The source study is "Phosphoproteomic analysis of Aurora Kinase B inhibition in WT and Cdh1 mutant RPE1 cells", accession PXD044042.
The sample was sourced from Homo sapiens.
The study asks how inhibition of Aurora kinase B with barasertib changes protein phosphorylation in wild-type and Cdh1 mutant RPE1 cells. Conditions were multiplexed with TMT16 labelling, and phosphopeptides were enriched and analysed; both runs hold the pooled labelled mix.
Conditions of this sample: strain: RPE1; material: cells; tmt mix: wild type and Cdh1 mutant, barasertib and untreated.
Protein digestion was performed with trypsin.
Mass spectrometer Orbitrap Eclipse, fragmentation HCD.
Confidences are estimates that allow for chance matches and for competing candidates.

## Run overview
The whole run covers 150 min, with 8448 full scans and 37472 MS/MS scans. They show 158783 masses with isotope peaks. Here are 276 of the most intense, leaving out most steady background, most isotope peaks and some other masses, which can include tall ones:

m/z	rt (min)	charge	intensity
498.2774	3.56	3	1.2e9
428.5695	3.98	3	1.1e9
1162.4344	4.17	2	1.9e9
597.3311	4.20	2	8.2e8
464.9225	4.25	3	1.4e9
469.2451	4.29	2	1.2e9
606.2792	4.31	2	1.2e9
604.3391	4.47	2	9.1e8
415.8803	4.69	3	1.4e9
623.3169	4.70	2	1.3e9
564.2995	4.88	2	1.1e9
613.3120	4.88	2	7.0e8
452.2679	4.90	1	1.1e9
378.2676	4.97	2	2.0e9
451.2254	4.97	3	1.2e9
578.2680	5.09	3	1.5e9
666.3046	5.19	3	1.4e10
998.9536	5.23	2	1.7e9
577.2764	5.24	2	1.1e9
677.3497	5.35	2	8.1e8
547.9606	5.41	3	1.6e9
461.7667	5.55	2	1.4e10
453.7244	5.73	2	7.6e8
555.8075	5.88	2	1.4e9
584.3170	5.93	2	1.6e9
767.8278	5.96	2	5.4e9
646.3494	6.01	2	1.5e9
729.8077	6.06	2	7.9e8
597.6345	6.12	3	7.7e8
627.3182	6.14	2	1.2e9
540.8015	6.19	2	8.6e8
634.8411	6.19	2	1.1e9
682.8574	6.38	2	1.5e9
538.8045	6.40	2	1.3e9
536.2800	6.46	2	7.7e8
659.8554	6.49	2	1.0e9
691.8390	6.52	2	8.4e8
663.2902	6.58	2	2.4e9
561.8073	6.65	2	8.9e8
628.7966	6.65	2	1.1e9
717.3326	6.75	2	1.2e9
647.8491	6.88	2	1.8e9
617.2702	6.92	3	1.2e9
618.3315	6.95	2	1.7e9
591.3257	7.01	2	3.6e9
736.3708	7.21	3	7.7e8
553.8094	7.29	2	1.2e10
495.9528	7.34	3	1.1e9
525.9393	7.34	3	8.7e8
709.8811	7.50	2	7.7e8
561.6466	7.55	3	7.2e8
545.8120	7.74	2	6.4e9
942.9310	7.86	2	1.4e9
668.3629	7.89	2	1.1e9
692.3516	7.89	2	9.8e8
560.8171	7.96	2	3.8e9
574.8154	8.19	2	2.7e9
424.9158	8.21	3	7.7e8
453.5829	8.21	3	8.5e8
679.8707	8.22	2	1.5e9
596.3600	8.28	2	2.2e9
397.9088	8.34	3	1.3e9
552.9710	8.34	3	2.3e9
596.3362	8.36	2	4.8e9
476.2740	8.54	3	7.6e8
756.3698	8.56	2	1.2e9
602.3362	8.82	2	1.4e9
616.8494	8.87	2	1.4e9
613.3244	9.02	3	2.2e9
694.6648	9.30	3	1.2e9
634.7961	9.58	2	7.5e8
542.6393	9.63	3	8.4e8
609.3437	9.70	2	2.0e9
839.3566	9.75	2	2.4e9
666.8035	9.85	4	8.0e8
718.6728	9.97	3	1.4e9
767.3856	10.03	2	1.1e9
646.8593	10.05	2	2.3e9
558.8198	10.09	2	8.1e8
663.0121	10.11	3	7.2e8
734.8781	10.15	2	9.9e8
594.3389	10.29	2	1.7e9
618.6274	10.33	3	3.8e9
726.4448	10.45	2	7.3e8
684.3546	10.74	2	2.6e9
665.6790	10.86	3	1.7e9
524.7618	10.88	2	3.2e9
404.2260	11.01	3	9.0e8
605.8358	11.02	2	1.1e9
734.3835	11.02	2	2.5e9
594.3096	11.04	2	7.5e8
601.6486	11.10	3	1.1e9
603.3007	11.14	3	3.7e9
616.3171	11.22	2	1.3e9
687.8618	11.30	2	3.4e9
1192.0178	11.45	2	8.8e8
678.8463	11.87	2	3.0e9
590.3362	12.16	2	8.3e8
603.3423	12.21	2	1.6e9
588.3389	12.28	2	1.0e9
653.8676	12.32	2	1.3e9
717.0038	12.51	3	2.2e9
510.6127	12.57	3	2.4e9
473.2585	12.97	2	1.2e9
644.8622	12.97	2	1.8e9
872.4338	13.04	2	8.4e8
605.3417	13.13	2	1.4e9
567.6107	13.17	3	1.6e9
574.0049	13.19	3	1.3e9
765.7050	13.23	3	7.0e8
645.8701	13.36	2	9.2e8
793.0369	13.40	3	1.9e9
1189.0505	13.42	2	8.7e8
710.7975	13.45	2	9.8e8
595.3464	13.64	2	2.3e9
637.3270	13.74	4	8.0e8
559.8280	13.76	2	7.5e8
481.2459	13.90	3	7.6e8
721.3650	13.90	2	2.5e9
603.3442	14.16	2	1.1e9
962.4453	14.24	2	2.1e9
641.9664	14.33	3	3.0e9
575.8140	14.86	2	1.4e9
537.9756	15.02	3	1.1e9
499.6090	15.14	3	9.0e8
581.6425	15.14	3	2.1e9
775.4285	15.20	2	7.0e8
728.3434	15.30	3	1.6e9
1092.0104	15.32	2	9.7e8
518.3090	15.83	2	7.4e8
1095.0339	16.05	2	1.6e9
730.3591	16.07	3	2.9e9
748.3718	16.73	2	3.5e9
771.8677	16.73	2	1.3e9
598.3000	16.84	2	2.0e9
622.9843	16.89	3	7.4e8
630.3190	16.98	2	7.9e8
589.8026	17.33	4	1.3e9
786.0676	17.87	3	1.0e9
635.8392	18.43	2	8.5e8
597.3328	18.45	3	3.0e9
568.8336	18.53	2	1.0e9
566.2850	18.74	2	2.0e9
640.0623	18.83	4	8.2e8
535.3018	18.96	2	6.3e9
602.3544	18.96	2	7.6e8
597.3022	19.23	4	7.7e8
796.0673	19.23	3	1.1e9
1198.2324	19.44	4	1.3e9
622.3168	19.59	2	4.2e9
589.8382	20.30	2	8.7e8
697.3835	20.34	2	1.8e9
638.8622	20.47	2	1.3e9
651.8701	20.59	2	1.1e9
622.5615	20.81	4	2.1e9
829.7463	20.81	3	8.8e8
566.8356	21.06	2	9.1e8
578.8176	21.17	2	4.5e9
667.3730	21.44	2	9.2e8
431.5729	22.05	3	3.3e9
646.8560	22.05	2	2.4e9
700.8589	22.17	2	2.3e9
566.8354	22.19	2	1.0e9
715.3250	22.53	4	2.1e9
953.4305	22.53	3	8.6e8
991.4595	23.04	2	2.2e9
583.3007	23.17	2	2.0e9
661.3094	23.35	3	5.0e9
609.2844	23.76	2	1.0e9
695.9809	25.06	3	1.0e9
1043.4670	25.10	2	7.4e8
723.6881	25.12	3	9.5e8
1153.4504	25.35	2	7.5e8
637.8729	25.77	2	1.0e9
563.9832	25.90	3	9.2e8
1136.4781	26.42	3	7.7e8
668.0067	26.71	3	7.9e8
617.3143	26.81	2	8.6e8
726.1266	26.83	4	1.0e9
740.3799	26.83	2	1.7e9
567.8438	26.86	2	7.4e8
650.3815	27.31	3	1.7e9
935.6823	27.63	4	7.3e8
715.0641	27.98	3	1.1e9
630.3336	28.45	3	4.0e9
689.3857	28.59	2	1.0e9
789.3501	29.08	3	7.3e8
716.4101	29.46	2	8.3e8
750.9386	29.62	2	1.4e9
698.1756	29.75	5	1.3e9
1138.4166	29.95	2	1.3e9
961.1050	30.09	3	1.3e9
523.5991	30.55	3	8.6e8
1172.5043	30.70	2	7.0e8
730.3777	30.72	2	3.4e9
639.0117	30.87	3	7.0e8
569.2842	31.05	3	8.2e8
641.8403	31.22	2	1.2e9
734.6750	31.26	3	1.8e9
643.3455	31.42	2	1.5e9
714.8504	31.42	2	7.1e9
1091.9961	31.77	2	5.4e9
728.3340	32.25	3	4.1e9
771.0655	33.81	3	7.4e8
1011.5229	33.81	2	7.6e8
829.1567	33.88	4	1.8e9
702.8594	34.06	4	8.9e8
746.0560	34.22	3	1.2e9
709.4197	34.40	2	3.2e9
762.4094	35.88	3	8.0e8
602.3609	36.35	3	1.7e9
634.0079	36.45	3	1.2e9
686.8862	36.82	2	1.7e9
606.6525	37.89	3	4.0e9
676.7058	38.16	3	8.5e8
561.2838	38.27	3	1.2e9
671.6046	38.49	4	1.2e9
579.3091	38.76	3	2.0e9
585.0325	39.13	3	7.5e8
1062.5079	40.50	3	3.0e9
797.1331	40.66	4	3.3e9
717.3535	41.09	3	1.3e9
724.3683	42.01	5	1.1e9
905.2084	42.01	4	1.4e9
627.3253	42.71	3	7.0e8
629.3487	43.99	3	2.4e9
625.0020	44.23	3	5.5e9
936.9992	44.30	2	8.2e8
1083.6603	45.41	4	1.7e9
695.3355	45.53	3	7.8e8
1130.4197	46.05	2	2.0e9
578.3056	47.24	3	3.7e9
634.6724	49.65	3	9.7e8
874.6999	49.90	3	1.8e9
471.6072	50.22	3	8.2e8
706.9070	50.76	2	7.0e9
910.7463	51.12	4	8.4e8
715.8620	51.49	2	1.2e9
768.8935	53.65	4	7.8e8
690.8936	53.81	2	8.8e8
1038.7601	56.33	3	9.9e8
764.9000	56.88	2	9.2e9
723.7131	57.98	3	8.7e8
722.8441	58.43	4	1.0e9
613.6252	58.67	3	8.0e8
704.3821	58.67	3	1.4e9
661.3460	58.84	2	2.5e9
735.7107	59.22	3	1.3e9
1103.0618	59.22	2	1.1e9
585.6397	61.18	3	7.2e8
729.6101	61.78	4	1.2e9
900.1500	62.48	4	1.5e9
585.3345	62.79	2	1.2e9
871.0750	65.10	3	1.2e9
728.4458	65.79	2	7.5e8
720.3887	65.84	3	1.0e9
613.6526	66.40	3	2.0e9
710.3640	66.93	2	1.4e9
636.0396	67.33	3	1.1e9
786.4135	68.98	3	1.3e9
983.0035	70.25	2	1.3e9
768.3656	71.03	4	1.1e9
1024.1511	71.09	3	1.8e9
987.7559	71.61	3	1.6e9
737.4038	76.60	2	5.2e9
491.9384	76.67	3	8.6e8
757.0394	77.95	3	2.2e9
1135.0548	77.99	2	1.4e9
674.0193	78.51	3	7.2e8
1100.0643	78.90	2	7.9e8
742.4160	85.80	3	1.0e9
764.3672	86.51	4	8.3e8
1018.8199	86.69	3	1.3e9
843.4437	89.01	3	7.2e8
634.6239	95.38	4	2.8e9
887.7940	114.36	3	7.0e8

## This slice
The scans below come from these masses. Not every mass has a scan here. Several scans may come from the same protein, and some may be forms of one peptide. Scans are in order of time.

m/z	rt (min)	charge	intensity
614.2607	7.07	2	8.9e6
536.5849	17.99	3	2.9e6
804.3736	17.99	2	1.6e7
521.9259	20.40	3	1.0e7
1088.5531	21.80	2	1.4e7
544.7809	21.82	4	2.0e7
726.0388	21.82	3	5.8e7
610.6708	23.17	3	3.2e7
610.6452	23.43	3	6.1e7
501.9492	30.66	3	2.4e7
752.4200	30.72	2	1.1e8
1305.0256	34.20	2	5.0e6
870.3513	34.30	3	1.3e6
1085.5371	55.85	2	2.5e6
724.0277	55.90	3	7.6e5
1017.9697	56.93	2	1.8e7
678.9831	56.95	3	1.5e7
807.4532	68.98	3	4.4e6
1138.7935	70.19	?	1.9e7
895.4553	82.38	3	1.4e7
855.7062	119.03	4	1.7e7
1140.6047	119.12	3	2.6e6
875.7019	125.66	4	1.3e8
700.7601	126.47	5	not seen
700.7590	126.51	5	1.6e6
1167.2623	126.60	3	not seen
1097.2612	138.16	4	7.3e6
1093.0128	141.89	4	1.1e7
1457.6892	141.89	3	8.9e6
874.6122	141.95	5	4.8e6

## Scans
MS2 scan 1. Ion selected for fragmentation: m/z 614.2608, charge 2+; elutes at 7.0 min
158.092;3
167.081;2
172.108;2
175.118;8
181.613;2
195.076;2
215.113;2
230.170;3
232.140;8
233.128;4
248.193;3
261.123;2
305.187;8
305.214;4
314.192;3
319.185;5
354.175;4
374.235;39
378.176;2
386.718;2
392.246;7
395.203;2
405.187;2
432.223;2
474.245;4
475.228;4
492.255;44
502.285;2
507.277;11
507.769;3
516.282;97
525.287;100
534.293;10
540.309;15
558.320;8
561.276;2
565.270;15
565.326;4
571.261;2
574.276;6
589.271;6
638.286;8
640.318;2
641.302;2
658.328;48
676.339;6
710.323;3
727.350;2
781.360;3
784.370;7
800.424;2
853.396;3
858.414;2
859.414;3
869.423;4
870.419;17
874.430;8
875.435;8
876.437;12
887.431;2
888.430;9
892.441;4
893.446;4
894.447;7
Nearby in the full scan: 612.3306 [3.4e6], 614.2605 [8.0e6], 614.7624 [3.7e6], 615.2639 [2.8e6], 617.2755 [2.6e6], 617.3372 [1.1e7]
Peak identities:
175.118 → y_1
232.140 → y_2
395.203 → y_3
492.255 → y_4
158.092 → y_1-17
215.113 → y_2-17
378.176 → y_3-17
474.245 → y_4-18
475.228 → y_4-17
561.276 → y_5-98
658.328 → y_6-98
638.286 → b_3-98
565.270 → precursor-98(2+)
305.214 → cleaved tag
Peptide call: [TMTpro]-S[Phospho]PS[Phospho]PYGR (very strong, 99%)

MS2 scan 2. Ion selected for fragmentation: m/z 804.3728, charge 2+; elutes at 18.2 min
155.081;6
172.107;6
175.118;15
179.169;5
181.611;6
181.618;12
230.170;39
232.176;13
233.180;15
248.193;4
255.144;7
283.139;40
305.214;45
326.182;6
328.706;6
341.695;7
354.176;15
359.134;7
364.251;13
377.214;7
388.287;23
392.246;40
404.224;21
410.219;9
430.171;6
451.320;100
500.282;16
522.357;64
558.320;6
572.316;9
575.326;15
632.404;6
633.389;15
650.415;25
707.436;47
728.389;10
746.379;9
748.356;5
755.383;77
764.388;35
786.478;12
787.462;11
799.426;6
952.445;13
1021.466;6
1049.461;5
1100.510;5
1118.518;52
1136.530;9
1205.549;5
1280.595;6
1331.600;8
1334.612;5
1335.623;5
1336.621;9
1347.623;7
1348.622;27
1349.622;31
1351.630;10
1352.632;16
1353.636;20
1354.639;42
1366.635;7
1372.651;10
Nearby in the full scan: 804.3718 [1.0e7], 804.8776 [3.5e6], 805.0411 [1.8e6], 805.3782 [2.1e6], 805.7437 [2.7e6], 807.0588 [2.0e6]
Peak identities:
175.118 → y_1
404.224 → y_4
748.356 → y_8
952.445 → y_10
392.246 → b_1
1021.466 → y_11-98
1118.518 → y_12-98
558.320 → b_3-98
364.251 → a_1
755.383 → precursor-98(2+)
305.214 → cleaved tag
Peptide call: [TMTpro]-SPS[Phospho]FGGASEASAR (very strong, 99%)

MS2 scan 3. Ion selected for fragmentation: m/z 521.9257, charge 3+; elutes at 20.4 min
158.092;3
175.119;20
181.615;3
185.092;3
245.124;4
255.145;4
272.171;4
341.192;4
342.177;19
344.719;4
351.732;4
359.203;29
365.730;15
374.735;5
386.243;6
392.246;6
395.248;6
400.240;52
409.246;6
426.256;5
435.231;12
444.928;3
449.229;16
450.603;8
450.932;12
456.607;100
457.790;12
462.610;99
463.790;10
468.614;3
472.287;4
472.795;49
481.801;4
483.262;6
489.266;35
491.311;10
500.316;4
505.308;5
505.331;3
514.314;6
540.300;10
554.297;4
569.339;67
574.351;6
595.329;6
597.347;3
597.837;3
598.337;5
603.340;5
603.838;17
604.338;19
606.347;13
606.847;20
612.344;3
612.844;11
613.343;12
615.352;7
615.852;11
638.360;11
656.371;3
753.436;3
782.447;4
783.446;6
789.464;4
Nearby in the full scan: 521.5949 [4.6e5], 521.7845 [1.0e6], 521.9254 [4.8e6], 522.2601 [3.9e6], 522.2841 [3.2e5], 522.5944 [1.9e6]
Peak identities:
175.119 → y_1
359.203 → y_3
472.287 → y_4
569.339 → y_5
392.246 → b_1
505.331 → b_2
158.092 → y_1-17
245.124 → y_2-17
341.192 → y_3-18
342.177 → y_3-17
638.360 → y_6-98
574.351 → b_3-98
365.730 → b_4-98(2+)
449.229 → b_5-98(2+)
554.297 → b_7-98(2+)
489.266 → precursor-98(3+)
Peptide call: [TMTpro]-SLS[Phospho]RS[Phospho]PLPSR (very strong, 98%)

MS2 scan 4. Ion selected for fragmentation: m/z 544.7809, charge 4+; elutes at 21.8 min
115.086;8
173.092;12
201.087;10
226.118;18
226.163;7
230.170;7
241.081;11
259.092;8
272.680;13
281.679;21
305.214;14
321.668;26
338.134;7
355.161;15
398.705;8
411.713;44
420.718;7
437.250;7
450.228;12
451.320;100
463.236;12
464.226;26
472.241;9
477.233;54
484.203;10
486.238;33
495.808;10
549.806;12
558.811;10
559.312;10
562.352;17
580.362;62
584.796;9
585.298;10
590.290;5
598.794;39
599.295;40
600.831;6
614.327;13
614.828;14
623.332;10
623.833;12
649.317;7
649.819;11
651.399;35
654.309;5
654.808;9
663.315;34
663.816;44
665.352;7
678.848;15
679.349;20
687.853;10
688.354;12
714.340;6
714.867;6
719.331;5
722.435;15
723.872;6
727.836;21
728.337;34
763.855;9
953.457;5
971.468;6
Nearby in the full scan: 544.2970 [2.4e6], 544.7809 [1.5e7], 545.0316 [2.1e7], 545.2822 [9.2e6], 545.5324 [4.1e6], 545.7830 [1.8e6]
Peak identities:
451.320 → y_1
226.163 → y_1(2+)
580.362 → y_2
651.399 → y_3
722.435 → y_4
321.668 → b_2(2+)
420.718 → b_4(2+)
971.468 → b_5
486.238 → b_5(2+)
598.794 → b_7(2+)
663.315 → b_8(2+)
727.836 → b_9(2+)
562.352 → y_2-18
281.679 → y_2-18(2+)
272.680 → b_2-98(2+)
411.713 → b_4-18(2+)
953.457 → b_5-18
437.250 → b_5-98(2+)
477.233 → b_5-18(2+)
549.806 → b_7-98(2+)
654.309 → b_8-18(2+)
654.808 → b_8-17(2+)
678.848 → b_9-98(2+)
173.092 → EA-28 internal
201.087 → EA internal
226.118 → PQ internal
241.081 → EE-18 internal
259.092 → EE internal
355.161 → PQE internal
484.203 → PQEE internal
305.214 → cleaved tag
599.295 → b_7(2+)+i
663.816 → b_8(2+)+i
679.349 → b_9-98(2+)+i
728.337 → b_9(2+)+i
Peptide call: [TMTpro]-RT[Phospho]PTMPQEEAAEK[TMTpro] (very strong, 99%)

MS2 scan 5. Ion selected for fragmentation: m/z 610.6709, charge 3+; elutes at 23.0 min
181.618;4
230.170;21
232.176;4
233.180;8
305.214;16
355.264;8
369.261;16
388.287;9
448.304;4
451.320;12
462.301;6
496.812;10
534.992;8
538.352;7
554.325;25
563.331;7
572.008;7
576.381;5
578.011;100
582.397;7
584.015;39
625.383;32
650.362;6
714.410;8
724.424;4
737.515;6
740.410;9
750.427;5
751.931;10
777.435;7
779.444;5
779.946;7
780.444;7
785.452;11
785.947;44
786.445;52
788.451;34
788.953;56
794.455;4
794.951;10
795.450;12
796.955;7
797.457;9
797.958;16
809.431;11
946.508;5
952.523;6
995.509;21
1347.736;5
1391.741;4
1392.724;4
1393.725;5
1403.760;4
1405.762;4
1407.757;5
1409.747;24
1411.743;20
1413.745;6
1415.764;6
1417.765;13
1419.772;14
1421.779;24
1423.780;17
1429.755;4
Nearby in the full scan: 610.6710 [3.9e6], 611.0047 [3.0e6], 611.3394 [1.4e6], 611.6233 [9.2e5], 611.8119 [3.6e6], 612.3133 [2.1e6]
Peak identities:
451.320 → y_1
538.352 → y_2
625.383 → y_3
740.410 → y_4
737.515 → b_1
369.261 → b_1(2+)
462.301 → b_2(2+)
809.431 → y_5-98
995.509 → y_6-98
496.812 → b_3-98(2+)
554.325 → b_4-98(2+)
578.011 → precursor-98(3+)
305.214 → cleaved tag
Peptide call: [TMTpro]-K[TMTpro]WS[Phospho]DSSK[TMTpro] (very strong, 99%)

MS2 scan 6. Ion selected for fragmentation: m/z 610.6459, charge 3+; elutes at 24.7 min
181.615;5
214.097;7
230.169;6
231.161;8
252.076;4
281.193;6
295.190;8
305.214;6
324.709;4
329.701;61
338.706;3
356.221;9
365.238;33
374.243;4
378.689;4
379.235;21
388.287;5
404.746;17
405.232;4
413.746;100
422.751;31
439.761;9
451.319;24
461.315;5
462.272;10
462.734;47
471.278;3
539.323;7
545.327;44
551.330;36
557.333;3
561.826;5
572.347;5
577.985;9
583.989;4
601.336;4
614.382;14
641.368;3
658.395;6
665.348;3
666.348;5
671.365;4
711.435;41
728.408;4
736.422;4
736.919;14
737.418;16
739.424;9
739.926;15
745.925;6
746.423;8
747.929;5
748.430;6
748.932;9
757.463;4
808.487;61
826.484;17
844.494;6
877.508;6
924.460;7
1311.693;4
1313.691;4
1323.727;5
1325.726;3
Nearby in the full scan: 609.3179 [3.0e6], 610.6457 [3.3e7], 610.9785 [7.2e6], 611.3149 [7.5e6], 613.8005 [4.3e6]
Peak identities:
451.319 → y_1
614.382 → y_2
711.435 → y_3
356.221 → y_3(2+)
808.487 → y_4
404.746 → y_4(2+)
461.315 → b_1
231.161 → b_1(2+)
295.190 → b_2(2+)
378.689 → b_3(2+)
877.508 → y_5-98
572.347 → b_2-17
658.395 → b_3-98
329.701 → b_3-98(2+)
757.463 → b_4-98
379.235 → b_4-98(2+)
924.460 → b_5-98
462.734 → b_5-98(2+)
577.985 → precursor-98(3+)
305.214 → cleaved tag
Peptide call: [TMTpro]-RQS[Phospho]VS[Phospho]PPYK[TMTpro] (very strong, 99%)

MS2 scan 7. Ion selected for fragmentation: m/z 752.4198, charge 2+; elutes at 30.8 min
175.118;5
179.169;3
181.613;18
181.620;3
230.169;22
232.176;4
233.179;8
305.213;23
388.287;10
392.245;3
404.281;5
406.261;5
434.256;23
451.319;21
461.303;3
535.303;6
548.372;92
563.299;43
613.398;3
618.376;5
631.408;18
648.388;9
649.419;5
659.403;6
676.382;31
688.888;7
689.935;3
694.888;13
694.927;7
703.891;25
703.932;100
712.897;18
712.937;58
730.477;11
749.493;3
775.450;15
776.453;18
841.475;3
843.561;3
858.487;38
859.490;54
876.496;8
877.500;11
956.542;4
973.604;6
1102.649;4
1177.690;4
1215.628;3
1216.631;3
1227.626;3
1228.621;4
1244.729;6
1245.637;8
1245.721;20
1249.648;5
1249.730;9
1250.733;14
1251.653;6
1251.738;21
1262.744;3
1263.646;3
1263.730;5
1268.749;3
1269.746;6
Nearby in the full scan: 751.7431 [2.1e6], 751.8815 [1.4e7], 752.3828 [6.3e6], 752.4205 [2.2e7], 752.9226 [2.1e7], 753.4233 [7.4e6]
Peak identities:
451.319 → y_1
548.372 → y_2
434.256 → b_1
563.299 → b_2
676.382 → b_3
775.450 → b_4
631.408 → y_3-98
730.477 → y_4-98
843.561 → y_5-98
858.487 → b_5-98
406.261 → a_1
535.303 → a_2
648.388 → a_3
305.213 → cleaved tag
Peptide call: [TMTpro]-EEIVT[Phospho]PK[TMTpro] (very strong, 99%)

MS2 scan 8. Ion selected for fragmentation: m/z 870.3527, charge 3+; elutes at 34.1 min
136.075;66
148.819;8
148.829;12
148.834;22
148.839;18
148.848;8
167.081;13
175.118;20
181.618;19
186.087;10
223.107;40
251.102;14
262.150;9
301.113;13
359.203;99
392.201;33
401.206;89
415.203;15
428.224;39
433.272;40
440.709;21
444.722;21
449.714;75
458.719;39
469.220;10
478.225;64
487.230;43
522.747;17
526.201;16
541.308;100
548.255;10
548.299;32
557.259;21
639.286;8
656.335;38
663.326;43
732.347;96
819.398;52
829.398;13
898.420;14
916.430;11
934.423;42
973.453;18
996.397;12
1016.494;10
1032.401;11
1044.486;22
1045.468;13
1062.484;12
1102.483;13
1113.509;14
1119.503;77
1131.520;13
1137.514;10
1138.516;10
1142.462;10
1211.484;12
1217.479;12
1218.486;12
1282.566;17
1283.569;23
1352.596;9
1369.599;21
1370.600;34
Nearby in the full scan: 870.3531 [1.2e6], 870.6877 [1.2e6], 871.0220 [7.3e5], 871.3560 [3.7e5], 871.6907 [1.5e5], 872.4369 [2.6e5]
Peak identities:
175.118 → y_1
262.150 → y_2
359.203 → y_3
526.201 → y_4
639.286 → y_5
1032.401 → y_8
1217.479 → y_10
433.272 → b_1
548.299 → b_2
663.326 → b_3
1142.462 → b_8
428.224 → y_4-98
541.308 → y_5-98
656.335 → y_6-98
819.398 → y_7-98
934.423 → y_8-98
1062.484 → y_9-98
1119.503 → y_10-98
1282.566 → y_11-98
1369.599 → y_12-98
732.347 → b_4-98
829.398 → b_5-98
916.430 → b_6-98
996.397 → b_6-18
973.453 → b_7-98
1044.486 → b_8-98
1131.520 → b_9-98
1211.484 → b_9-18
186.087 → GQ internal
223.107 → SY-28 internal
251.102 → SY internal
301.113 → GQD internal
136.075 → imm. Y
1218.486 → y_10+i
1283.569 → y_11-98+i
1370.600 → y_12-98+i
Peptide call: [TMTpro]-QDDS[Phospho]PSGASYGQDYDLS[Phospho]PSR (very strong, 99%)

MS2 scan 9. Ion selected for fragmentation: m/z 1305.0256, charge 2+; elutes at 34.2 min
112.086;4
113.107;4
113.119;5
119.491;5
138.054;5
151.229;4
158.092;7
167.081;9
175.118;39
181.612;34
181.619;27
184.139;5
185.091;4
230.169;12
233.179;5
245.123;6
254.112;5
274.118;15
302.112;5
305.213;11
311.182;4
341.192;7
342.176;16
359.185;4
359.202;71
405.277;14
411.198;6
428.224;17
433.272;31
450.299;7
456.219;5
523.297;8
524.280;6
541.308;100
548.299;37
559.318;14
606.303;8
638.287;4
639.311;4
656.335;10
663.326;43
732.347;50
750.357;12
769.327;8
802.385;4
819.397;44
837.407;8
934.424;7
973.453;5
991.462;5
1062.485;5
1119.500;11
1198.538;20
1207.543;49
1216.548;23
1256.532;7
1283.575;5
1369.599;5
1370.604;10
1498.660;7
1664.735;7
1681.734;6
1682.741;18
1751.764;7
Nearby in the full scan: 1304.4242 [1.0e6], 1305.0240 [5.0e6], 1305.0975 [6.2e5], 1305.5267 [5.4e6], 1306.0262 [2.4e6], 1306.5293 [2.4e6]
Same neutral mass as scan 8, in a different charge state and at about the same time. The peaks in common include scan 8's b_1, b_2, b_3, y_1 and y_3.
Peak identities:
175.118 → y_1
359.202 → y_3
433.272 → b_1
548.299 → b_2
663.326 → b_3
158.092 → y_1-17
245.123 → y_2-17
341.192 → y_3-18
342.176 → y_3-17
428.224 → y_4-98
541.308 → y_5-98
656.335 → y_6-98
819.397 → y_7-98
934.424 → y_8-98
1062.485 → y_9-98
1119.500 → y_10-98
1369.599 → y_12-98
1681.734 → y_16-98
732.347 → b_4-98
973.453 → b_7-98
405.277 → a_1
167.081 → PS-18 internal
185.091 → PS internal
112.086 → imm. R-17
305.213 → cleaved tag
Peptide call: [TMTpro]-QDDS[Phospho]PSGASYGQDYDLS[Phospho]PSR (moderate, 70%); or [TMTpro]-QDDSPS[Phospho]GASYGQDYDLS[Phospho]PSR (very weak, 15%); or [TMTpro]-QDDSPSGAS[Phospho]YGQDYDLS[Phospho]PSR (very weak, 10%)
The site of the modification is ambiguous.

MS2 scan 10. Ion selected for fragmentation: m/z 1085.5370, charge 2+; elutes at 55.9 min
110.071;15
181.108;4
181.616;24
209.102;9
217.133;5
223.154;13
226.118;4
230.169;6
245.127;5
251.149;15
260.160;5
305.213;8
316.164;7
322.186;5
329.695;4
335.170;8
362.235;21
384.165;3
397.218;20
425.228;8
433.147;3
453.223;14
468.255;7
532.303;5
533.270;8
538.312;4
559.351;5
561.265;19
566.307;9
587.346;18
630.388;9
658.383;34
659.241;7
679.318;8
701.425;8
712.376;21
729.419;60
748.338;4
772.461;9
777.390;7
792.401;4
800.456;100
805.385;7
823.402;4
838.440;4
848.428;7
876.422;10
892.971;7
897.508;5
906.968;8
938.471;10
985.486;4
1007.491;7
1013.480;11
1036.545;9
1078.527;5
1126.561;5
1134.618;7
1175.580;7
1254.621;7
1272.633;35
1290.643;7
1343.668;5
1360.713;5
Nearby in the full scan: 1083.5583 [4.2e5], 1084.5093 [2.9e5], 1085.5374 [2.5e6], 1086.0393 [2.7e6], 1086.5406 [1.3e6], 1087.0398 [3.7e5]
Peak identities:
260.160 → y_2
397.218 → y_3
468.255 → y_4
712.376 → y_6
938.471 → y_8
362.235 → b_1
587.346 → b_3
658.383 → b_4
729.419 → b_5
800.456 → b_6
897.508 → b_7
823.402 → y_7-18
1007.491 → y_9-98
1078.527 → y_10-98
1175.580 → y_11-98
1272.633 → y_12-98
1343.668 → y_13-98
748.338 → y_14-17(2+)
1134.618 → b_10-98
1360.713 → b_12-98
906.968 → b_16-98(2+)
559.351 → a_3
630.388 → a_4
701.425 → a_5
772.461 → a_6
1036.545 → precursor-98(2+)
181.108 → AH-28 internal
209.102 → AH internal
217.133 → PF-28 internal
223.154 → HI-28 internal
226.118 → PQ internal
245.127 → PF internal
251.149 → HI internal
316.164 → PFA internal
322.186 → AHI internal
433.147 → PPAS[Phospho] internal
453.223 → PFAH internal
566.307 → PFAHI internal
659.241 → PPAS[Phospho]PE internal
679.318 → PEPFAH internal
110.071 → imm. H
305.213 → cleaved tag
Peptide call: [TMTpro]-GPQAAAPPAS[Phospho]PEPFAHIQ (very strong, 99%)

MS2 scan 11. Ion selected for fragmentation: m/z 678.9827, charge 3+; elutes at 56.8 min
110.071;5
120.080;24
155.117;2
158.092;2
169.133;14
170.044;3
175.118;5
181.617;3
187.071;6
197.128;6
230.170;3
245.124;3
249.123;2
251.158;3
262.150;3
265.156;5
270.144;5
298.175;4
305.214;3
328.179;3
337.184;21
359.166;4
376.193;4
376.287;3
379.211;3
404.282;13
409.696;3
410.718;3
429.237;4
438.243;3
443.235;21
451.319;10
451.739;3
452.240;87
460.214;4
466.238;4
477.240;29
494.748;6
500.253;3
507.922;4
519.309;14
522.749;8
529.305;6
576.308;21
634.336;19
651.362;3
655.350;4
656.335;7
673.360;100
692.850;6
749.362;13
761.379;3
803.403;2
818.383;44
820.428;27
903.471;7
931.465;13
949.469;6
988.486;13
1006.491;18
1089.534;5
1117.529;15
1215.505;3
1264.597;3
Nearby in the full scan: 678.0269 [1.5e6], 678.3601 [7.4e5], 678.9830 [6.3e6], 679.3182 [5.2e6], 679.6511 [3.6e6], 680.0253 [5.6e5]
Peak identities:
175.118 → y_1
262.150 → y_2
376.193 → y_3
477.240 → y_4
576.308 → y_5
673.360 → y_6
337.184 → y_6(2+)
820.428 → y_7
410.718 → y_7(2+)
949.469 → y_8
1006.491 → y_9
404.282 → b_1
519.309 → b_2
634.336 → b_3
749.362 → b_4
1215.505 → b_8
158.092 → y_1-17
245.124 → y_2-17
359.166 → y_3-17
460.214 → y_4-17
655.350 → y_6-18
656.335 → y_6-17
328.179 → y_6-18(2+)
803.403 → y_7-17
466.238 → y_8-18(2+)
494.748 → y_9-18(2+)
818.383 → b_5-98
931.465 → b_6-98
988.486 → b_7-98
1117.529 → b_8-98
1264.597 → b_9-98
376.287 → a_1
169.133 → PV-28 internal
187.071 → GE internal
197.128 → PV internal
298.175 → PVT internal
120.080 → imm. F
305.214 → cleaved tag
Peptide call: [TMTpro]-VDDDS[Phospho]LGEFPVTNSR (very strong, 99%)

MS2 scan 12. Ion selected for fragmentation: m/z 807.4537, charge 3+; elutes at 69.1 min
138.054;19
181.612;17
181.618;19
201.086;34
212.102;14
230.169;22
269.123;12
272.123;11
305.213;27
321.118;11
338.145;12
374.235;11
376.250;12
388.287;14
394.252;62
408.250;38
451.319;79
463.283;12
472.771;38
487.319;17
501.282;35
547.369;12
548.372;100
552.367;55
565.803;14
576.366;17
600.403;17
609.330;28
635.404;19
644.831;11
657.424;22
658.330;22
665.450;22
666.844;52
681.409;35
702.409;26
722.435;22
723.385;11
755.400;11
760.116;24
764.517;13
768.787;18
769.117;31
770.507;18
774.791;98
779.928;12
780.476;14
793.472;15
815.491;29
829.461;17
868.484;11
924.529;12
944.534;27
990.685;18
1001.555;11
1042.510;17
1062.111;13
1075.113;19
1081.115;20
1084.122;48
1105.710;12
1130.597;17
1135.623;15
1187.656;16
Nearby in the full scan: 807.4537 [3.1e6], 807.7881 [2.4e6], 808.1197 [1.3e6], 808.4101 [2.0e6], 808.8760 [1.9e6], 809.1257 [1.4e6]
Peak identities:
451.319 → y_1
552.367 → y_2
665.450 → y_3
764.517 → y_4
990.685 → y_6
1105.710 → y_7
609.330 → b_8-98(2+)
666.844 → b_9-98(2+)
723.385 → b_10-98(2+)
779.928 → b_11-98(2+)
829.461 → b_12-98(2+)
774.791 → precursor-98(3+)
305.213 → cleaved tag
Peptide call: [TMTpro]-S[Phospho]TSRDRLDDIIVLTK[TMTpro] (moderate, 75%); or [TMTpro]-ST[Phospho]SRDRLDDIIVLTK[TMTpro] (very weak, 10%); or [TMTpro]-STS[Phospho]RDRLDDIIVLTK[TMTpro] (very weak, 10%)
The site of the modification is ambiguous.

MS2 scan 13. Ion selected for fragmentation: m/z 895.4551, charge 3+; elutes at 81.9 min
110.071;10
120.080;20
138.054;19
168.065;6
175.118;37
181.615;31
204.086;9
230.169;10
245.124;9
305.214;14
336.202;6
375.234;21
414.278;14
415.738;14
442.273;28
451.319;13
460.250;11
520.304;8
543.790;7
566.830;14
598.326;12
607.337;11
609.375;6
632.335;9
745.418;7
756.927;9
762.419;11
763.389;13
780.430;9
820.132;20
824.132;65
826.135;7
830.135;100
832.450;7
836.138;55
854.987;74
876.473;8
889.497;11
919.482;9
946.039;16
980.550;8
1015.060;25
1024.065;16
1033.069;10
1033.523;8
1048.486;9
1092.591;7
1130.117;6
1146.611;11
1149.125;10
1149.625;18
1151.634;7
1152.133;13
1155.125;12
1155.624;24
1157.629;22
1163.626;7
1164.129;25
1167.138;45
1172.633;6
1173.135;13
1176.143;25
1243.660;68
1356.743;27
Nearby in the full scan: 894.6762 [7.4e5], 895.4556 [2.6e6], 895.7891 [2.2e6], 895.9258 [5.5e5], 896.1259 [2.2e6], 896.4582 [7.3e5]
Peak identities:
175.118 → y_1
375.234 → y_3
632.335 → y_6
745.418 → y_7
832.450 → y_8
919.482 → y_9
1033.523 → y_10
1146.611 → y_11
1243.660 → y_12
1356.743 → y_13
756.927 → y_14(2+)
854.987 → y_16(2+)
442.273 → b_1
245.124 → y_2-17
889.497 → y_17-98(2+)
946.039 → y_18-98(2+)
598.326 → b_3-98
414.278 → a_1
110.071 → imm. H
305.214 → cleaved tag
Peptide call: [TMTpro]-HSS[Phospho]IS[Phospho]PVRLPLNSSLGAELSR (moderate, 75%); or [TMTpro]-HS[Phospho]SIS[Phospho]PVRLPLNSSLGAELSR (very weak, 25%)
The site of the modification is ambiguous.

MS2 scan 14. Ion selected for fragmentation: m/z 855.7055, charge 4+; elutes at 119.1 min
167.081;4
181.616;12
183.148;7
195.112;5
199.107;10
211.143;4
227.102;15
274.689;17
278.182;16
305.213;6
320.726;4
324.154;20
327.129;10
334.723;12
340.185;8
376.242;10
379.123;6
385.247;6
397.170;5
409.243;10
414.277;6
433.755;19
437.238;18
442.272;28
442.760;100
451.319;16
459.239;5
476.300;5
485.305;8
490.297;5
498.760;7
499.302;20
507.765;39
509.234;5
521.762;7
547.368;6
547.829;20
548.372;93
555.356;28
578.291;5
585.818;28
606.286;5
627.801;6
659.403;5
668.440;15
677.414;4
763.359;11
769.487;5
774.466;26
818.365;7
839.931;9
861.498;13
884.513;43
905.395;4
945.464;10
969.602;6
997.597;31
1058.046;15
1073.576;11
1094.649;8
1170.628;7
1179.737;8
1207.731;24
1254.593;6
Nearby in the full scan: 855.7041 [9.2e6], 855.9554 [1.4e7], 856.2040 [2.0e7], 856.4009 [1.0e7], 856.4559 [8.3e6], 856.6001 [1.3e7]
Peak identities:
451.319 → y_1
548.372 → y_2
274.689 → y_2(2+)
677.414 → y_3
774.466 → y_4
861.498 → y_5
1073.576 → y_7
1170.628 → y_8
585.818 → y_8(2+)
945.464 → y_15(2+)
442.272 → b_1
555.356 → b_2
278.182 → b_2(2+)
668.440 → b_3
334.723 → b_3(2+)
769.487 → b_4
385.247 → b_4(2+)
884.513 → b_5
442.760 → b_5(2+)
997.597 → b_6
499.302 → b_6(2+)
1094.649 → b_7
547.829 → b_7(2+)
1207.731 → b_8
659.403 → y_3-18
839.931 → y_14-98(2+)
1058.046 → y_18-98(2+)
376.242 → b_4-18(2+)
433.755 → b_5-18(2+)
490.297 → b_6-18(2+)
414.277 → a_1
969.602 → a_6
1179.737 → a_8
183.148 → LP-28 internal
195.112 → PP internal
199.107 → PE-28 internal
211.143 → LP internal
227.102 → PE internal
324.154 → PPE internal
327.129 → PGGD internal
340.185 → PEL internal
397.170 → PPDS internal
437.238 → LPPE internal
305.213 → cleaved tag
Peptide call: [TMTpro]-HLLTDLPLPPELPGGDLS[Phospho]PPDSPEPK[TMTpro] (very strong, 99%)

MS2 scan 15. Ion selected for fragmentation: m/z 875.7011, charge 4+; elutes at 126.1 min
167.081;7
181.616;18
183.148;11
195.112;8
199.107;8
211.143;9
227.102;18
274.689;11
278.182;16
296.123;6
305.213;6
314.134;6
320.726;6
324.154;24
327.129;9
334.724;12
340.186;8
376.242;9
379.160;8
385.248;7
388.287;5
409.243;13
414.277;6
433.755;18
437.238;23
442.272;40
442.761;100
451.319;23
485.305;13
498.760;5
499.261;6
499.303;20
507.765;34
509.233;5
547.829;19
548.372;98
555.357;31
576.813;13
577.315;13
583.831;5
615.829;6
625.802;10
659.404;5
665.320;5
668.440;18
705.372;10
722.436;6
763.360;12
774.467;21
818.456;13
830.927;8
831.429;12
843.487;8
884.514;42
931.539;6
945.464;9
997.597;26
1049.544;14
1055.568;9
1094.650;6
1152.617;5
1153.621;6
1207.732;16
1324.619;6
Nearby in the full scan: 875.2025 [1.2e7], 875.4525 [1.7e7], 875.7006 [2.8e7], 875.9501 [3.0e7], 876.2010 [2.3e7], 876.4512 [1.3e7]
Compared with scan 14, the neutral mass is about 79.98 Da heavier. The peaks in common include scan 14's b_6(2+), b_7, b_7(2+), b_8, y_1, y_2, y_2(2+) and y_4. Moved by the same mass, divided by the ion's charge: scan 14's y_8(2+) to 625.802.
Peak identities:
451.319 → y_1
548.372 → y_2
274.689 → y_2(2+)
774.467 → y_4
625.802 → y_8(2+)
442.272 → b_1
555.357 → b_2
278.182 → b_2(2+)
668.440 → b_3
334.724 → b_3(2+)
385.248 → b_4(2+)
884.514 → b_5
442.761 → b_5(2+)
997.597 → b_6
499.303 → b_6(2+)
1094.650 → b_7
547.829 → b_7(2+)
1207.732 → b_8
659.404 → y_3-18
843.487 → y_5-98
1055.568 → y_7-98
1152.617 → y_8-98
576.813 → y_8-98(2+)
376.242 → b_4-18(2+)
433.755 → b_5-18(2+)
414.277 → a_1
183.148 → LP-28 internal
195.112 → PP internal
199.107 → PE-28 internal
211.143 → LP internal
227.102 → PE internal
324.154 → PPE internal
327.129 → PGGD internal
340.186 → PEL internal
437.238 → LPPE internal
305.213 → cleaved tag
577.315 → y_8-98(2+)+i
1153.621 → y_8-98+i
Peptide call: [TMTpro]-HLLTDLPLPPELPGGDLS[Phospho]PPDS[Phospho]PEPK[TMTpro] (very strong, 99%)

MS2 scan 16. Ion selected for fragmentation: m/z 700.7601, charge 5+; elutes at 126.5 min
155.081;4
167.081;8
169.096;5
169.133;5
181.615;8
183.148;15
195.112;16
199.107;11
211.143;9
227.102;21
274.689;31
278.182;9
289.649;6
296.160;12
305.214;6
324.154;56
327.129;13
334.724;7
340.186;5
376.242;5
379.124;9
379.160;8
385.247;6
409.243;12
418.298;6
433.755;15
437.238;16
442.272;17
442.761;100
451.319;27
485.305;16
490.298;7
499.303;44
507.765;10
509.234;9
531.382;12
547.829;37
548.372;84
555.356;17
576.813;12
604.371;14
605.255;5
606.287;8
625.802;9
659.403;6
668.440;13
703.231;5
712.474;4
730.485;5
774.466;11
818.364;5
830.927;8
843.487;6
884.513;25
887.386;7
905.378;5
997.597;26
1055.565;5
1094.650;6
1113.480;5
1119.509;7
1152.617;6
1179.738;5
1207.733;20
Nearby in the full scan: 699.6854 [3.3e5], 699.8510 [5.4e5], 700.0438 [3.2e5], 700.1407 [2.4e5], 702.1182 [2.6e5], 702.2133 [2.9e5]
Same neutral mass as scan 15, in a different charge state and at about the same time. Shared peaks include that scan's b_7, b_7(2+), b_8, y_1, y_2, y_2(2+), y_4 and y_8(2+).
Peak identities:
451.319 → y_1
548.372 → y_2
274.689 → y_2(2+)
774.466 → y_4
625.802 → y_8(2+)
442.272 → b_1
555.356 → b_2
278.182 → b_2(2+)
668.440 → b_3
334.724 → b_3(2+)
385.247 → b_4(2+)
884.513 → b_5
442.761 → b_5(2+)
997.597 → b_6
499.303 → b_6(2+)
1094.650 → b_7
547.829 → b_7(2+)
1207.733 → b_8
604.371 → b_8(2+)
659.403 → y_3-18
843.487 → y_5-98
1055.565 → y_7-98
1152.617 → y_8-98
576.813 → y_8-98(2+)
376.242 → b_4-18(2+)
433.755 → b_5-18(2+)
490.298 → b_6-18(2+)
1179.738 → a_8
155.081 → PG internal
183.148 → LP-28 internal
195.112 → PP internal
199.107 → PE-28 internal
211.143 → LP internal
227.102 → PE internal
324.154 → PPE internal
327.129 → PGGD internal
340.186 → PEL internal
437.238 → LPPE internal
703.231 → PPDS[Phospho]PE internal
305.214 → cleaved tag
Peptide call: [TMTpro]-HLLTDLPLPPELPGGDLS[Phospho]PPDS[Phospho]PEPK[TMTpro] (very strong, 99%)

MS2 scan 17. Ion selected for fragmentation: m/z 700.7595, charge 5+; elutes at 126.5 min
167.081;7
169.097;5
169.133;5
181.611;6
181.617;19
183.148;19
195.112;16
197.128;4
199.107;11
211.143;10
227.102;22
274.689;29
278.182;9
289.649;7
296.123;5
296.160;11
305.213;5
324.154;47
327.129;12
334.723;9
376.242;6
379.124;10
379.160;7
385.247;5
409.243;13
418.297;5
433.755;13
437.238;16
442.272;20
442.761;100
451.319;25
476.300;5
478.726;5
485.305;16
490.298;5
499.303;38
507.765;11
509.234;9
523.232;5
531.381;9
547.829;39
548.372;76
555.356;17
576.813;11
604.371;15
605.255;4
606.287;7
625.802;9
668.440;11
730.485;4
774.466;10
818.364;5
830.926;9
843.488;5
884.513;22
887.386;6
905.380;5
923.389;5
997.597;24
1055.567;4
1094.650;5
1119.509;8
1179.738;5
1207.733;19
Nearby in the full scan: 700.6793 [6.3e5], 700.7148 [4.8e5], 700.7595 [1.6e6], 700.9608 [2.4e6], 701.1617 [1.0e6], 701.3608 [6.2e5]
The same precursor as scan 16 and at about the same time. The peaks in common include that scan's b_7(2+), b_8, b_8(2+), y_1, y_2, y_2(2+), y_4 and y_8(2+).
Peak identities:
451.319 → y_1
548.372 → y_2
274.689 → y_2(2+)
774.466 → y_4
625.802 → y_8(2+)
442.272 → b_1
555.356 → b_2
278.182 → b_2(2+)
668.440 → b_3
334.723 → b_3(2+)
385.247 → b_4(2+)
884.513 → b_5
442.761 → b_5(2+)
997.597 → b_6
499.303 → b_6(2+)
1094.650 → b_7
547.829 → b_7(2+)
1207.733 → b_8
604.371 → b_8(2+)
843.488 → y_5-98
1055.567 → y_7-98
576.813 → y_8-98(2+)
376.242 → b_4-18(2+)
433.755 → b_5-18(2+)
490.298 → b_6-18(2+)
1179.738 → a_8
183.148 → LP-28 internal
195.112 → PP internal
199.107 → PE-28 internal
211.143 → LP internal
227.102 → PE internal
324.154 → PPE internal
327.129 → PGGD internal
437.238 → LPPE internal
305.213 → cleaved tag
Peptide call: [TMTpro]-HLLTDLPLPPELPGGDLS[Phospho]PPDS[Phospho]PEPK[TMTpro] (very strong, 99%)

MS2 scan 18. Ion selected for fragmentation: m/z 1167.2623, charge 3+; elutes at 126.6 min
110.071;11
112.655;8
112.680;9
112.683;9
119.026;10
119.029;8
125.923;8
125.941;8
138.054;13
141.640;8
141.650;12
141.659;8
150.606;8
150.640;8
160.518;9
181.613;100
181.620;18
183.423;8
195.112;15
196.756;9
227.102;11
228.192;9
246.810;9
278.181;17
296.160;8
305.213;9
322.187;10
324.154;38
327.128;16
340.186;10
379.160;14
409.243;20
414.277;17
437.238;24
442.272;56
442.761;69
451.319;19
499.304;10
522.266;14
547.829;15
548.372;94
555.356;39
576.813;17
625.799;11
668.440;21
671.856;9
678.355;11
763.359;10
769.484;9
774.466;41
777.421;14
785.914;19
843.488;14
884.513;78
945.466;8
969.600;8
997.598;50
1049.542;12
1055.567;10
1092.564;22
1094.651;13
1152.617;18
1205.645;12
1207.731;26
The same neutral mass as scan 16, in a different charge state and at about the same time. The peaks in common include scan 16's b_6(2+), b_7, b_7(2+), b_8, y_1, y_2, y_4 and y_8(2+).
Peak identities:
451.319 → y_1
548.372 → y_2
774.466 → y_4
625.799 → y_8(2+)
442.272 → b_1
555.356 → b_2
278.181 → b_2(2+)
668.440 → b_3
769.484 → b_4
884.513 → b_5
442.761 → b_5(2+)
997.598 → b_6
499.304 → b_6(2+)
1094.651 → b_7
547.829 → b_7(2+)
1207.731 → b_8
843.488 → y_5-98
1055.567 → y_7-98
1152.617 → y_8-98
576.813 → y_8-98(2+)
414.277 → a_1
969.600 → a_6
195.112 → PP internal
227.102 → PE internal
324.154 → PPE internal
327.128 → PGGD internal
340.186 → PEL internal
437.238 → LPPE internal
110.071 → imm. H
305.213 → cleaved tag
Peptide call: [TMTpro]-HLLTDLPLPPELPGGDLS[Phospho]PPDS[Phospho]PEPK[TMTpro] (very strong, 99%)

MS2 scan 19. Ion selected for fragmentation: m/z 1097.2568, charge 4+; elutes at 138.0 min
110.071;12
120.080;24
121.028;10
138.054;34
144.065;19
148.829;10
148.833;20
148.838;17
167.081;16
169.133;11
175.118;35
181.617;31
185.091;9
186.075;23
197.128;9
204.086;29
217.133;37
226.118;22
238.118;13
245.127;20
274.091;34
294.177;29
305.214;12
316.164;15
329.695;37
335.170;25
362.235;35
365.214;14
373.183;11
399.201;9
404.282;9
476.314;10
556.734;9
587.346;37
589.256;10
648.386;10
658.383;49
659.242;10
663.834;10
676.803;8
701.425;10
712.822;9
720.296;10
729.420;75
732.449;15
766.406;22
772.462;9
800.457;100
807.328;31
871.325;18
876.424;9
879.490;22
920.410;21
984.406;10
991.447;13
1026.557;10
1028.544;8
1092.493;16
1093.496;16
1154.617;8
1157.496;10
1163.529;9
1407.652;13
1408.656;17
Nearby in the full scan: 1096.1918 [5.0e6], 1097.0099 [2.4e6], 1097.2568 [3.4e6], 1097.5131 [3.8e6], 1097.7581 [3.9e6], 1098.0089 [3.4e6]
Peak identities:
175.118 → y_1
871.325 → y_7
984.406 → y_8
362.235 → b_1
587.346 → b_3
658.383 → b_4
729.420 → b_5
800.457 → b_6
373.183 → y_3-64
589.256 → y_5-64
720.296 → y_6-64
807.328 → y_7-64
920.410 → y_8-64
991.447 → y_9-64
1092.493 → y_10-64
1163.529 → y_11-64
1407.652 → y_13-64
879.490 → b_7-18
701.425 → a_5
772.462 → a_6
316.164 → PFA internal
659.242 → PPAS[Phospho]PE internal
110.071 → imm. H
120.080 → imm. F
305.214 → cleaved tag
1093.496 → y_10-64+i
1408.656 → y_13-64+i
Peptide call: [TMTpro]-GPQAAAPPAS[Phospho]PEPFAHIQAVFAGSDDPFATALSMSEM[Oxidation]DR via the M+1 peak (weak, 40%); or [TMTpro]-GPQAAAPPASPEPFAHIQ[Deamidated]AVFAGS[Phospho]DDPFATALSMSEM[Oxidation]DR (very weak, 10%); or [TMTpro]-GPQAAAPPASPEPFAHIQAVFAGSDDPFAT[Phospho]ALSMSEM[Oxidation]DR via the M+1 peak (very weak, 5%); or another sequence or form (weak, 45%)

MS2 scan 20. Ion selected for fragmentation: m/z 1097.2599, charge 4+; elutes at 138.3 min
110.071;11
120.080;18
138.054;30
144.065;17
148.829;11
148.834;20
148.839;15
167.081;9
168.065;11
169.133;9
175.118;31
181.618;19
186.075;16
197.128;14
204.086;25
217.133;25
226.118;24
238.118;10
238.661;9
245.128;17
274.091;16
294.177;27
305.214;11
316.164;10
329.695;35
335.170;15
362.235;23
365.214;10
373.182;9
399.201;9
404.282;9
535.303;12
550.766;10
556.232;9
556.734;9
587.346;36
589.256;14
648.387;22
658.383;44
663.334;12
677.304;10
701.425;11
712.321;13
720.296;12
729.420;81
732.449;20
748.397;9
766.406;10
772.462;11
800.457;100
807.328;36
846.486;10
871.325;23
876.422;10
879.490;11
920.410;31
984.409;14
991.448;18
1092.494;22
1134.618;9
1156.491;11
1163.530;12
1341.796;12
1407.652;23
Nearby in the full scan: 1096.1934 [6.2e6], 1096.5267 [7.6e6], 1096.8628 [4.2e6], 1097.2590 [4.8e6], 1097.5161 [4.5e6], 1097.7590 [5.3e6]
Peak identities:
175.118 → y_1
871.325 → y_7
984.409 → y_8
1156.491 → y_10
362.235 → b_1
587.346 → b_3
658.383 → b_4
729.420 → b_5
800.457 → b_6
373.182 → y_3-64
589.256 → y_5-64
720.296 → y_6-64
807.328 → y_7-64
920.410 → y_8-64
991.448 → y_9-64
1092.494 → y_10-64
1163.530 → y_11-64
1407.652 → y_13-64
1134.618 → b_10-98
701.425 → a_5
772.462 → a_6
316.164 → PFA internal
110.071 → imm. H
120.080 → imm. F
305.214 → cleaved tag
Peptide call: [TMTpro]-GPQAAAPPAS[Phospho]PEPFAHIQAVFAGSDDPFATALSMSEM[Oxidation]DR via the M+1 peak (weak, 45%); or [TMTpro]-GPQAAAPPAS[Phospho]PEPFAHIQAVFAGSDDPFATALSM[Oxidation]SEMDR via the M+1 peak (very weak, 30%); or [TMTpro]-GPQAAAPPAS[Phospho]PEPFAHIQ[Deamidated]AVFAGSDDPFATALSMSEM[Oxidation]DR (very weak, 10%); or another sequence or form (very weak, 15%)

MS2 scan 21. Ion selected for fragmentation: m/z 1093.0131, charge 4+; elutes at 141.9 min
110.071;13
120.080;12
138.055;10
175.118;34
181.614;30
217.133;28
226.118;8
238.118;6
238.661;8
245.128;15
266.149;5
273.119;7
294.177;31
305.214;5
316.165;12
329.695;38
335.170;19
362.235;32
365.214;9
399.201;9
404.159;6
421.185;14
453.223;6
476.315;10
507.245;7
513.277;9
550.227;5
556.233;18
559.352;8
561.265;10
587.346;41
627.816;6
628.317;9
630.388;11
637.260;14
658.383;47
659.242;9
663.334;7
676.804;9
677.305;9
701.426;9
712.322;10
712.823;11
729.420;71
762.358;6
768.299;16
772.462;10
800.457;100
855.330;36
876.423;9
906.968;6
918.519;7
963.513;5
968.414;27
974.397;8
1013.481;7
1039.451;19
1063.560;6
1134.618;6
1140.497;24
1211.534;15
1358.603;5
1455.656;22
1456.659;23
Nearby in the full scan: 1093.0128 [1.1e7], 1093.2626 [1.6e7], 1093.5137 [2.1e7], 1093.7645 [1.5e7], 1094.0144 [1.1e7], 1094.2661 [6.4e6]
Against scan 10, this peptide measures about 2198.96 Da heavier. Recurring here: scan 10's b_1, b_3, b_4, b_5 and b_6.
Peak identities:
175.118 → y_1
421.185 → y_3
550.227 → y_4
637.260 → y_5
768.299 → y_6
855.330 → y_7
968.414 → y_8
1039.451 → y_9
1140.497 → y_10
1211.534 → y_11
1358.603 → y_12
1455.656 → y_13
362.235 → b_1
587.346 → b_3
658.383 → b_4
729.420 → b_5
800.457 → b_6
273.119 → y_2-17
404.159 → y_3-17
1134.618 → b_10-98
906.968 → b_16-98(2+)
963.513 → b_17-98(2+)
559.352 → a_3
630.388 → a_4
701.426 → a_5
772.462 → a_6
217.133 → PF-28 internal
226.118 → PQ internal
245.128 → PF internal
266.149 → APP internal
316.165 → PFA internal
453.223 → PFAH internal
659.242 → PPAS[Phospho]PE internal
110.071 → imm. H
120.080 → imm. F
305.214 → cleaved tag
1456.659 → y_13+i
Peptide call: [TMTpro]-GPQAAAPPAS[Phospho]PEPFAHIQAVFAGSDDPFATALSMSEMDR (very strong, 99%)

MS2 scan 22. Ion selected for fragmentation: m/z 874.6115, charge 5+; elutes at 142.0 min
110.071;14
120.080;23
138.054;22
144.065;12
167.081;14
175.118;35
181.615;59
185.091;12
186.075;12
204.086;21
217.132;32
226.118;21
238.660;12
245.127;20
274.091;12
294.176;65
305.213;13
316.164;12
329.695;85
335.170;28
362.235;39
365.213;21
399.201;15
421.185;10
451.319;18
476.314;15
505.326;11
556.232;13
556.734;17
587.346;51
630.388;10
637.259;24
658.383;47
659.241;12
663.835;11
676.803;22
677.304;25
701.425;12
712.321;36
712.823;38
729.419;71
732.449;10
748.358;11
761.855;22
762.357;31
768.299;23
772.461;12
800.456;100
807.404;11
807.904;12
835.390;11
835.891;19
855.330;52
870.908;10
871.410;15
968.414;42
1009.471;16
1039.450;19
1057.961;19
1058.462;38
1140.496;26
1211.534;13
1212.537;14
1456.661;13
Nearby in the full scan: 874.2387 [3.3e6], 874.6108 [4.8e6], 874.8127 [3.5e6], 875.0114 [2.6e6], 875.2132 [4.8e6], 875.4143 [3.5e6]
Same neutral mass as scan 21, in a different charge state and at about the same time. The peaks in common include that scan's y_3, y_5, y_6, y_7, y_8, y_9, y_10 and y_11.
Peak identities:
175.118 → y_1
421.185 → y_3
637.259 → y_5
768.299 → y_6
855.330 → y_7
968.414 → y_8
1039.450 → y_9
1140.496 → y_10
1211.534 → y_11
362.235 → b_1
587.346 → b_3
658.383 → b_4
729.419 → b_5
800.456 → b_6
630.388 → a_4
701.425 → a_5
772.461 → a_6
316.164 → PFA internal
659.241 → PPAS[Phospho]PE internal
110.071 → imm. H
120.080 → imm. F
305.213 → cleaved tag
1212.537 → y_11+i
Peptide call: [TMTpro]-GPQAAAPPAS[Phospho]PEPFAHIQAVFAGSDDPFATALSMSEMDR (strong, 85%); or another sequence or form (very weak, 15%)

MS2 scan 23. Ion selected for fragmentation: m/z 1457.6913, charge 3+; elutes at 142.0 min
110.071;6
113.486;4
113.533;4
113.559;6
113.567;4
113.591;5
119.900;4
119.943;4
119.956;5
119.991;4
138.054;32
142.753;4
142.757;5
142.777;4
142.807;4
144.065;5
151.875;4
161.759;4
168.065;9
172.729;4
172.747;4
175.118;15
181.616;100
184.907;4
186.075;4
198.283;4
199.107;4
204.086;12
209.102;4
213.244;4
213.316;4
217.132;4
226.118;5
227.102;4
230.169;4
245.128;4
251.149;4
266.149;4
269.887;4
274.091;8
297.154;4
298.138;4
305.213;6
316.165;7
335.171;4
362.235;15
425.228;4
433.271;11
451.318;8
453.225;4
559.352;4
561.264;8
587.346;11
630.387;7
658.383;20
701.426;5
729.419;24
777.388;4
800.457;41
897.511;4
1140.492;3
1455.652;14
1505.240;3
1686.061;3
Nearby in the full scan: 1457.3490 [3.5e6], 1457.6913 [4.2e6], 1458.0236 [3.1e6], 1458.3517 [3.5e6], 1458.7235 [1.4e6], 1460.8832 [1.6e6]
Peak identities:
175.118 → y_1
1140.492 → y_10
1455.652 → y_13
362.235 → b_1
587.346 → b_3
658.383 → b_4
729.419 → b_5
800.457 → b_6
897.511 → b_7
559.352 → a_3
630.387 → a_4
701.426 → a_5
266.149 → APP internal
297.154 → PQA internal
316.165 → PFA internal
453.225 → PFAH internal
110.071 → imm. H
305.213 → cleaved tag
Peptide call: [TMTpro]-GPQAAAPPAS[Phospho]PEPFAHIQAVFAGSDDPFATALSMSEMDR via the M+2 peak (weak, 40%); or [TMTpro]-GPQAAAPPASPEPFAHIQAVFAGS[Phospho]DDPFATALSMSEMDR via the M+2 peak (very weak, 15%); or another sequence or form (weak, 45%)
The site of the modification is ambiguous.

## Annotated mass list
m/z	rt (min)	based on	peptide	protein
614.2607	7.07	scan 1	[TMTpro]-S[Phospho]PS[Phospho]PYGR	CDK12
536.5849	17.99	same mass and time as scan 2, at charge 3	[TMTpro]-SPS[Phospho]FGGASEASAR	TRAPPC12
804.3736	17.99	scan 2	[TMTpro]-SPS[Phospho]FGGASEASAR	TRAPPC12
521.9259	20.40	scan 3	[TMTpro]-SLS[Phospho]RS[Phospho]PLPSR	CDK12
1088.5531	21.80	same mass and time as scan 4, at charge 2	[TMTpro]-RT[Phospho]PTMPQEEAAEK[TMTpro]	a variant or close relative of CDK12
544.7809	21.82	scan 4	[TMTpro]-RT[Phospho]PTMPQEEAAEK[TMTpro]	a variant or close relative of CDK12
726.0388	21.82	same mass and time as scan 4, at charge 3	[TMTpro]-RT[Phospho]PTMPQEEAAEK[TMTpro]	a variant or close relative of CDK12
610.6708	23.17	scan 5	[TMTpro]-K[TMTpro]WS[Phospho]DSSK[TMTpro]	CDK12
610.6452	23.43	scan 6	[TMTpro]-RQS[Phospho]VS[Phospho]PPYK[TMTpro]	CDK12
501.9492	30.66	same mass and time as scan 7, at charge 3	[TMTpro]-EEIVT[Phospho]PK[TMTpro]	CDK12
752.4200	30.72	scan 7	[TMTpro]-EEIVT[Phospho]PK[TMTpro]	CDK12
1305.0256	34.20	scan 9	[TMTpro]-QDDS[Phospho]PSGASYGQDYDLS[Phospho]PSR (site uncertain)	CDK12
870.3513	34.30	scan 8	[TMTpro]-QDDS[Phospho]PSGASYGQDYDLS[Phospho]PSR	CDK12
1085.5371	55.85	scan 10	[TMTpro]-GPQAAAPPAS[Phospho]PEPFAHIQ	TRAPPC12
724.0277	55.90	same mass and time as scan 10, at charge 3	[TMTpro]-GPQAAAPPAS[Phospho]PEPFAHIQ	TRAPPC12
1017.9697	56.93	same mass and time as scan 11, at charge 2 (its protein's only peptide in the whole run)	[TMTpro]-VDDDS[Phospho]LGEFPVTNSR	DPF2 (rests on one peptide)
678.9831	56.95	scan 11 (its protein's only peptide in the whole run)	[TMTpro]-VDDDS[Phospho]LGEFPVTNSR	DPF2 (rests on one peptide)
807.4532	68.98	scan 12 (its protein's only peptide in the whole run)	[TMTpro]-S[Phospho]TSRDRLDDIIVLTK[TMTpro] (site uncertain)	LYSMD3 (rests on one peptide)
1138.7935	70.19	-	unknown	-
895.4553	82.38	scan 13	[TMTpro]-HSS[Phospho]IS[Phospho]PVRLPLNSSLGAELSR (site uncertain)	CDK12
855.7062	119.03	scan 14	[TMTpro]-HLLTDLPLPPELPGGDLS[Phospho]PPDSPEPK[TMTpro]	CDK12
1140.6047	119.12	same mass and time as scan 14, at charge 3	[TMTpro]-HLLTDLPLPPELPGGDLS[Phospho]PPDSPEPK[TMTpro]	CDK12
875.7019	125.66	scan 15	[TMTpro]-HLLTDLPLPPELPGGDLS[Phospho]PPDS[Phospho]PEPK[TMTpro]	CDK12
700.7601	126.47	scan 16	[TMTpro]-HLLTDLPLPPELPGGDLS[Phospho]PPDS[Phospho]PEPK[TMTpro]	CDK12
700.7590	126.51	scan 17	[TMTpro]-HLLTDLPLPPELPGGDLS[Phospho]PPDS[Phospho]PEPK[TMTpro]	CDK12
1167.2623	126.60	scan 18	[TMTpro]-HLLTDLPLPPELPGGDLS[Phospho]PPDS[Phospho]PEPK[TMTpro]	CDK12
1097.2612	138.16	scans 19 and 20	[TMTpro]-GPQAAAPPAS[Phospho]PEPFAHIQAVFAGSDDPFATALSMSEM[Oxidation]DR via the M+1 peak (modification uncertain)	TRAPPC12
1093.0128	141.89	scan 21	[TMTpro]-GPQAAAPPAS[Phospho]PEPFAHIQAVFAGSDDPFATALSMSEMDR	TRAPPC12
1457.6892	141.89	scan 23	[TMTpro]-GPQAAAPPAS[Phospho]PEPFAHIQAVFAGSDDPFATALSMSEMDR via the M+2 peak (only a guess)	TRAPPC12, if the peptide is right
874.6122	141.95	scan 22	[TMTpro]-GPQAAAPPAS[Phospho]PEPFAHIQAVFAGSDDPFATALSMSEMDR	TRAPPC12

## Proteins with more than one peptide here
- Scans 1, 3, 4, 5, 6, 7, 8, 9, 13, 14, 15, 16, 17 and 18: 9 peptides of Cyclin-dependent kinase 12 (CDK12, Q9NYV4) or of its close relatives.
- Scans 2, 10, 20, 21 and 22: 3 peptides of Trafficking protein particle complex subunit 12 (TRAPPC12, Q8WVT3). These scans cover residues 182-194 and 267-305 of its 735 residues. Scans 19 and 23 may belong here too.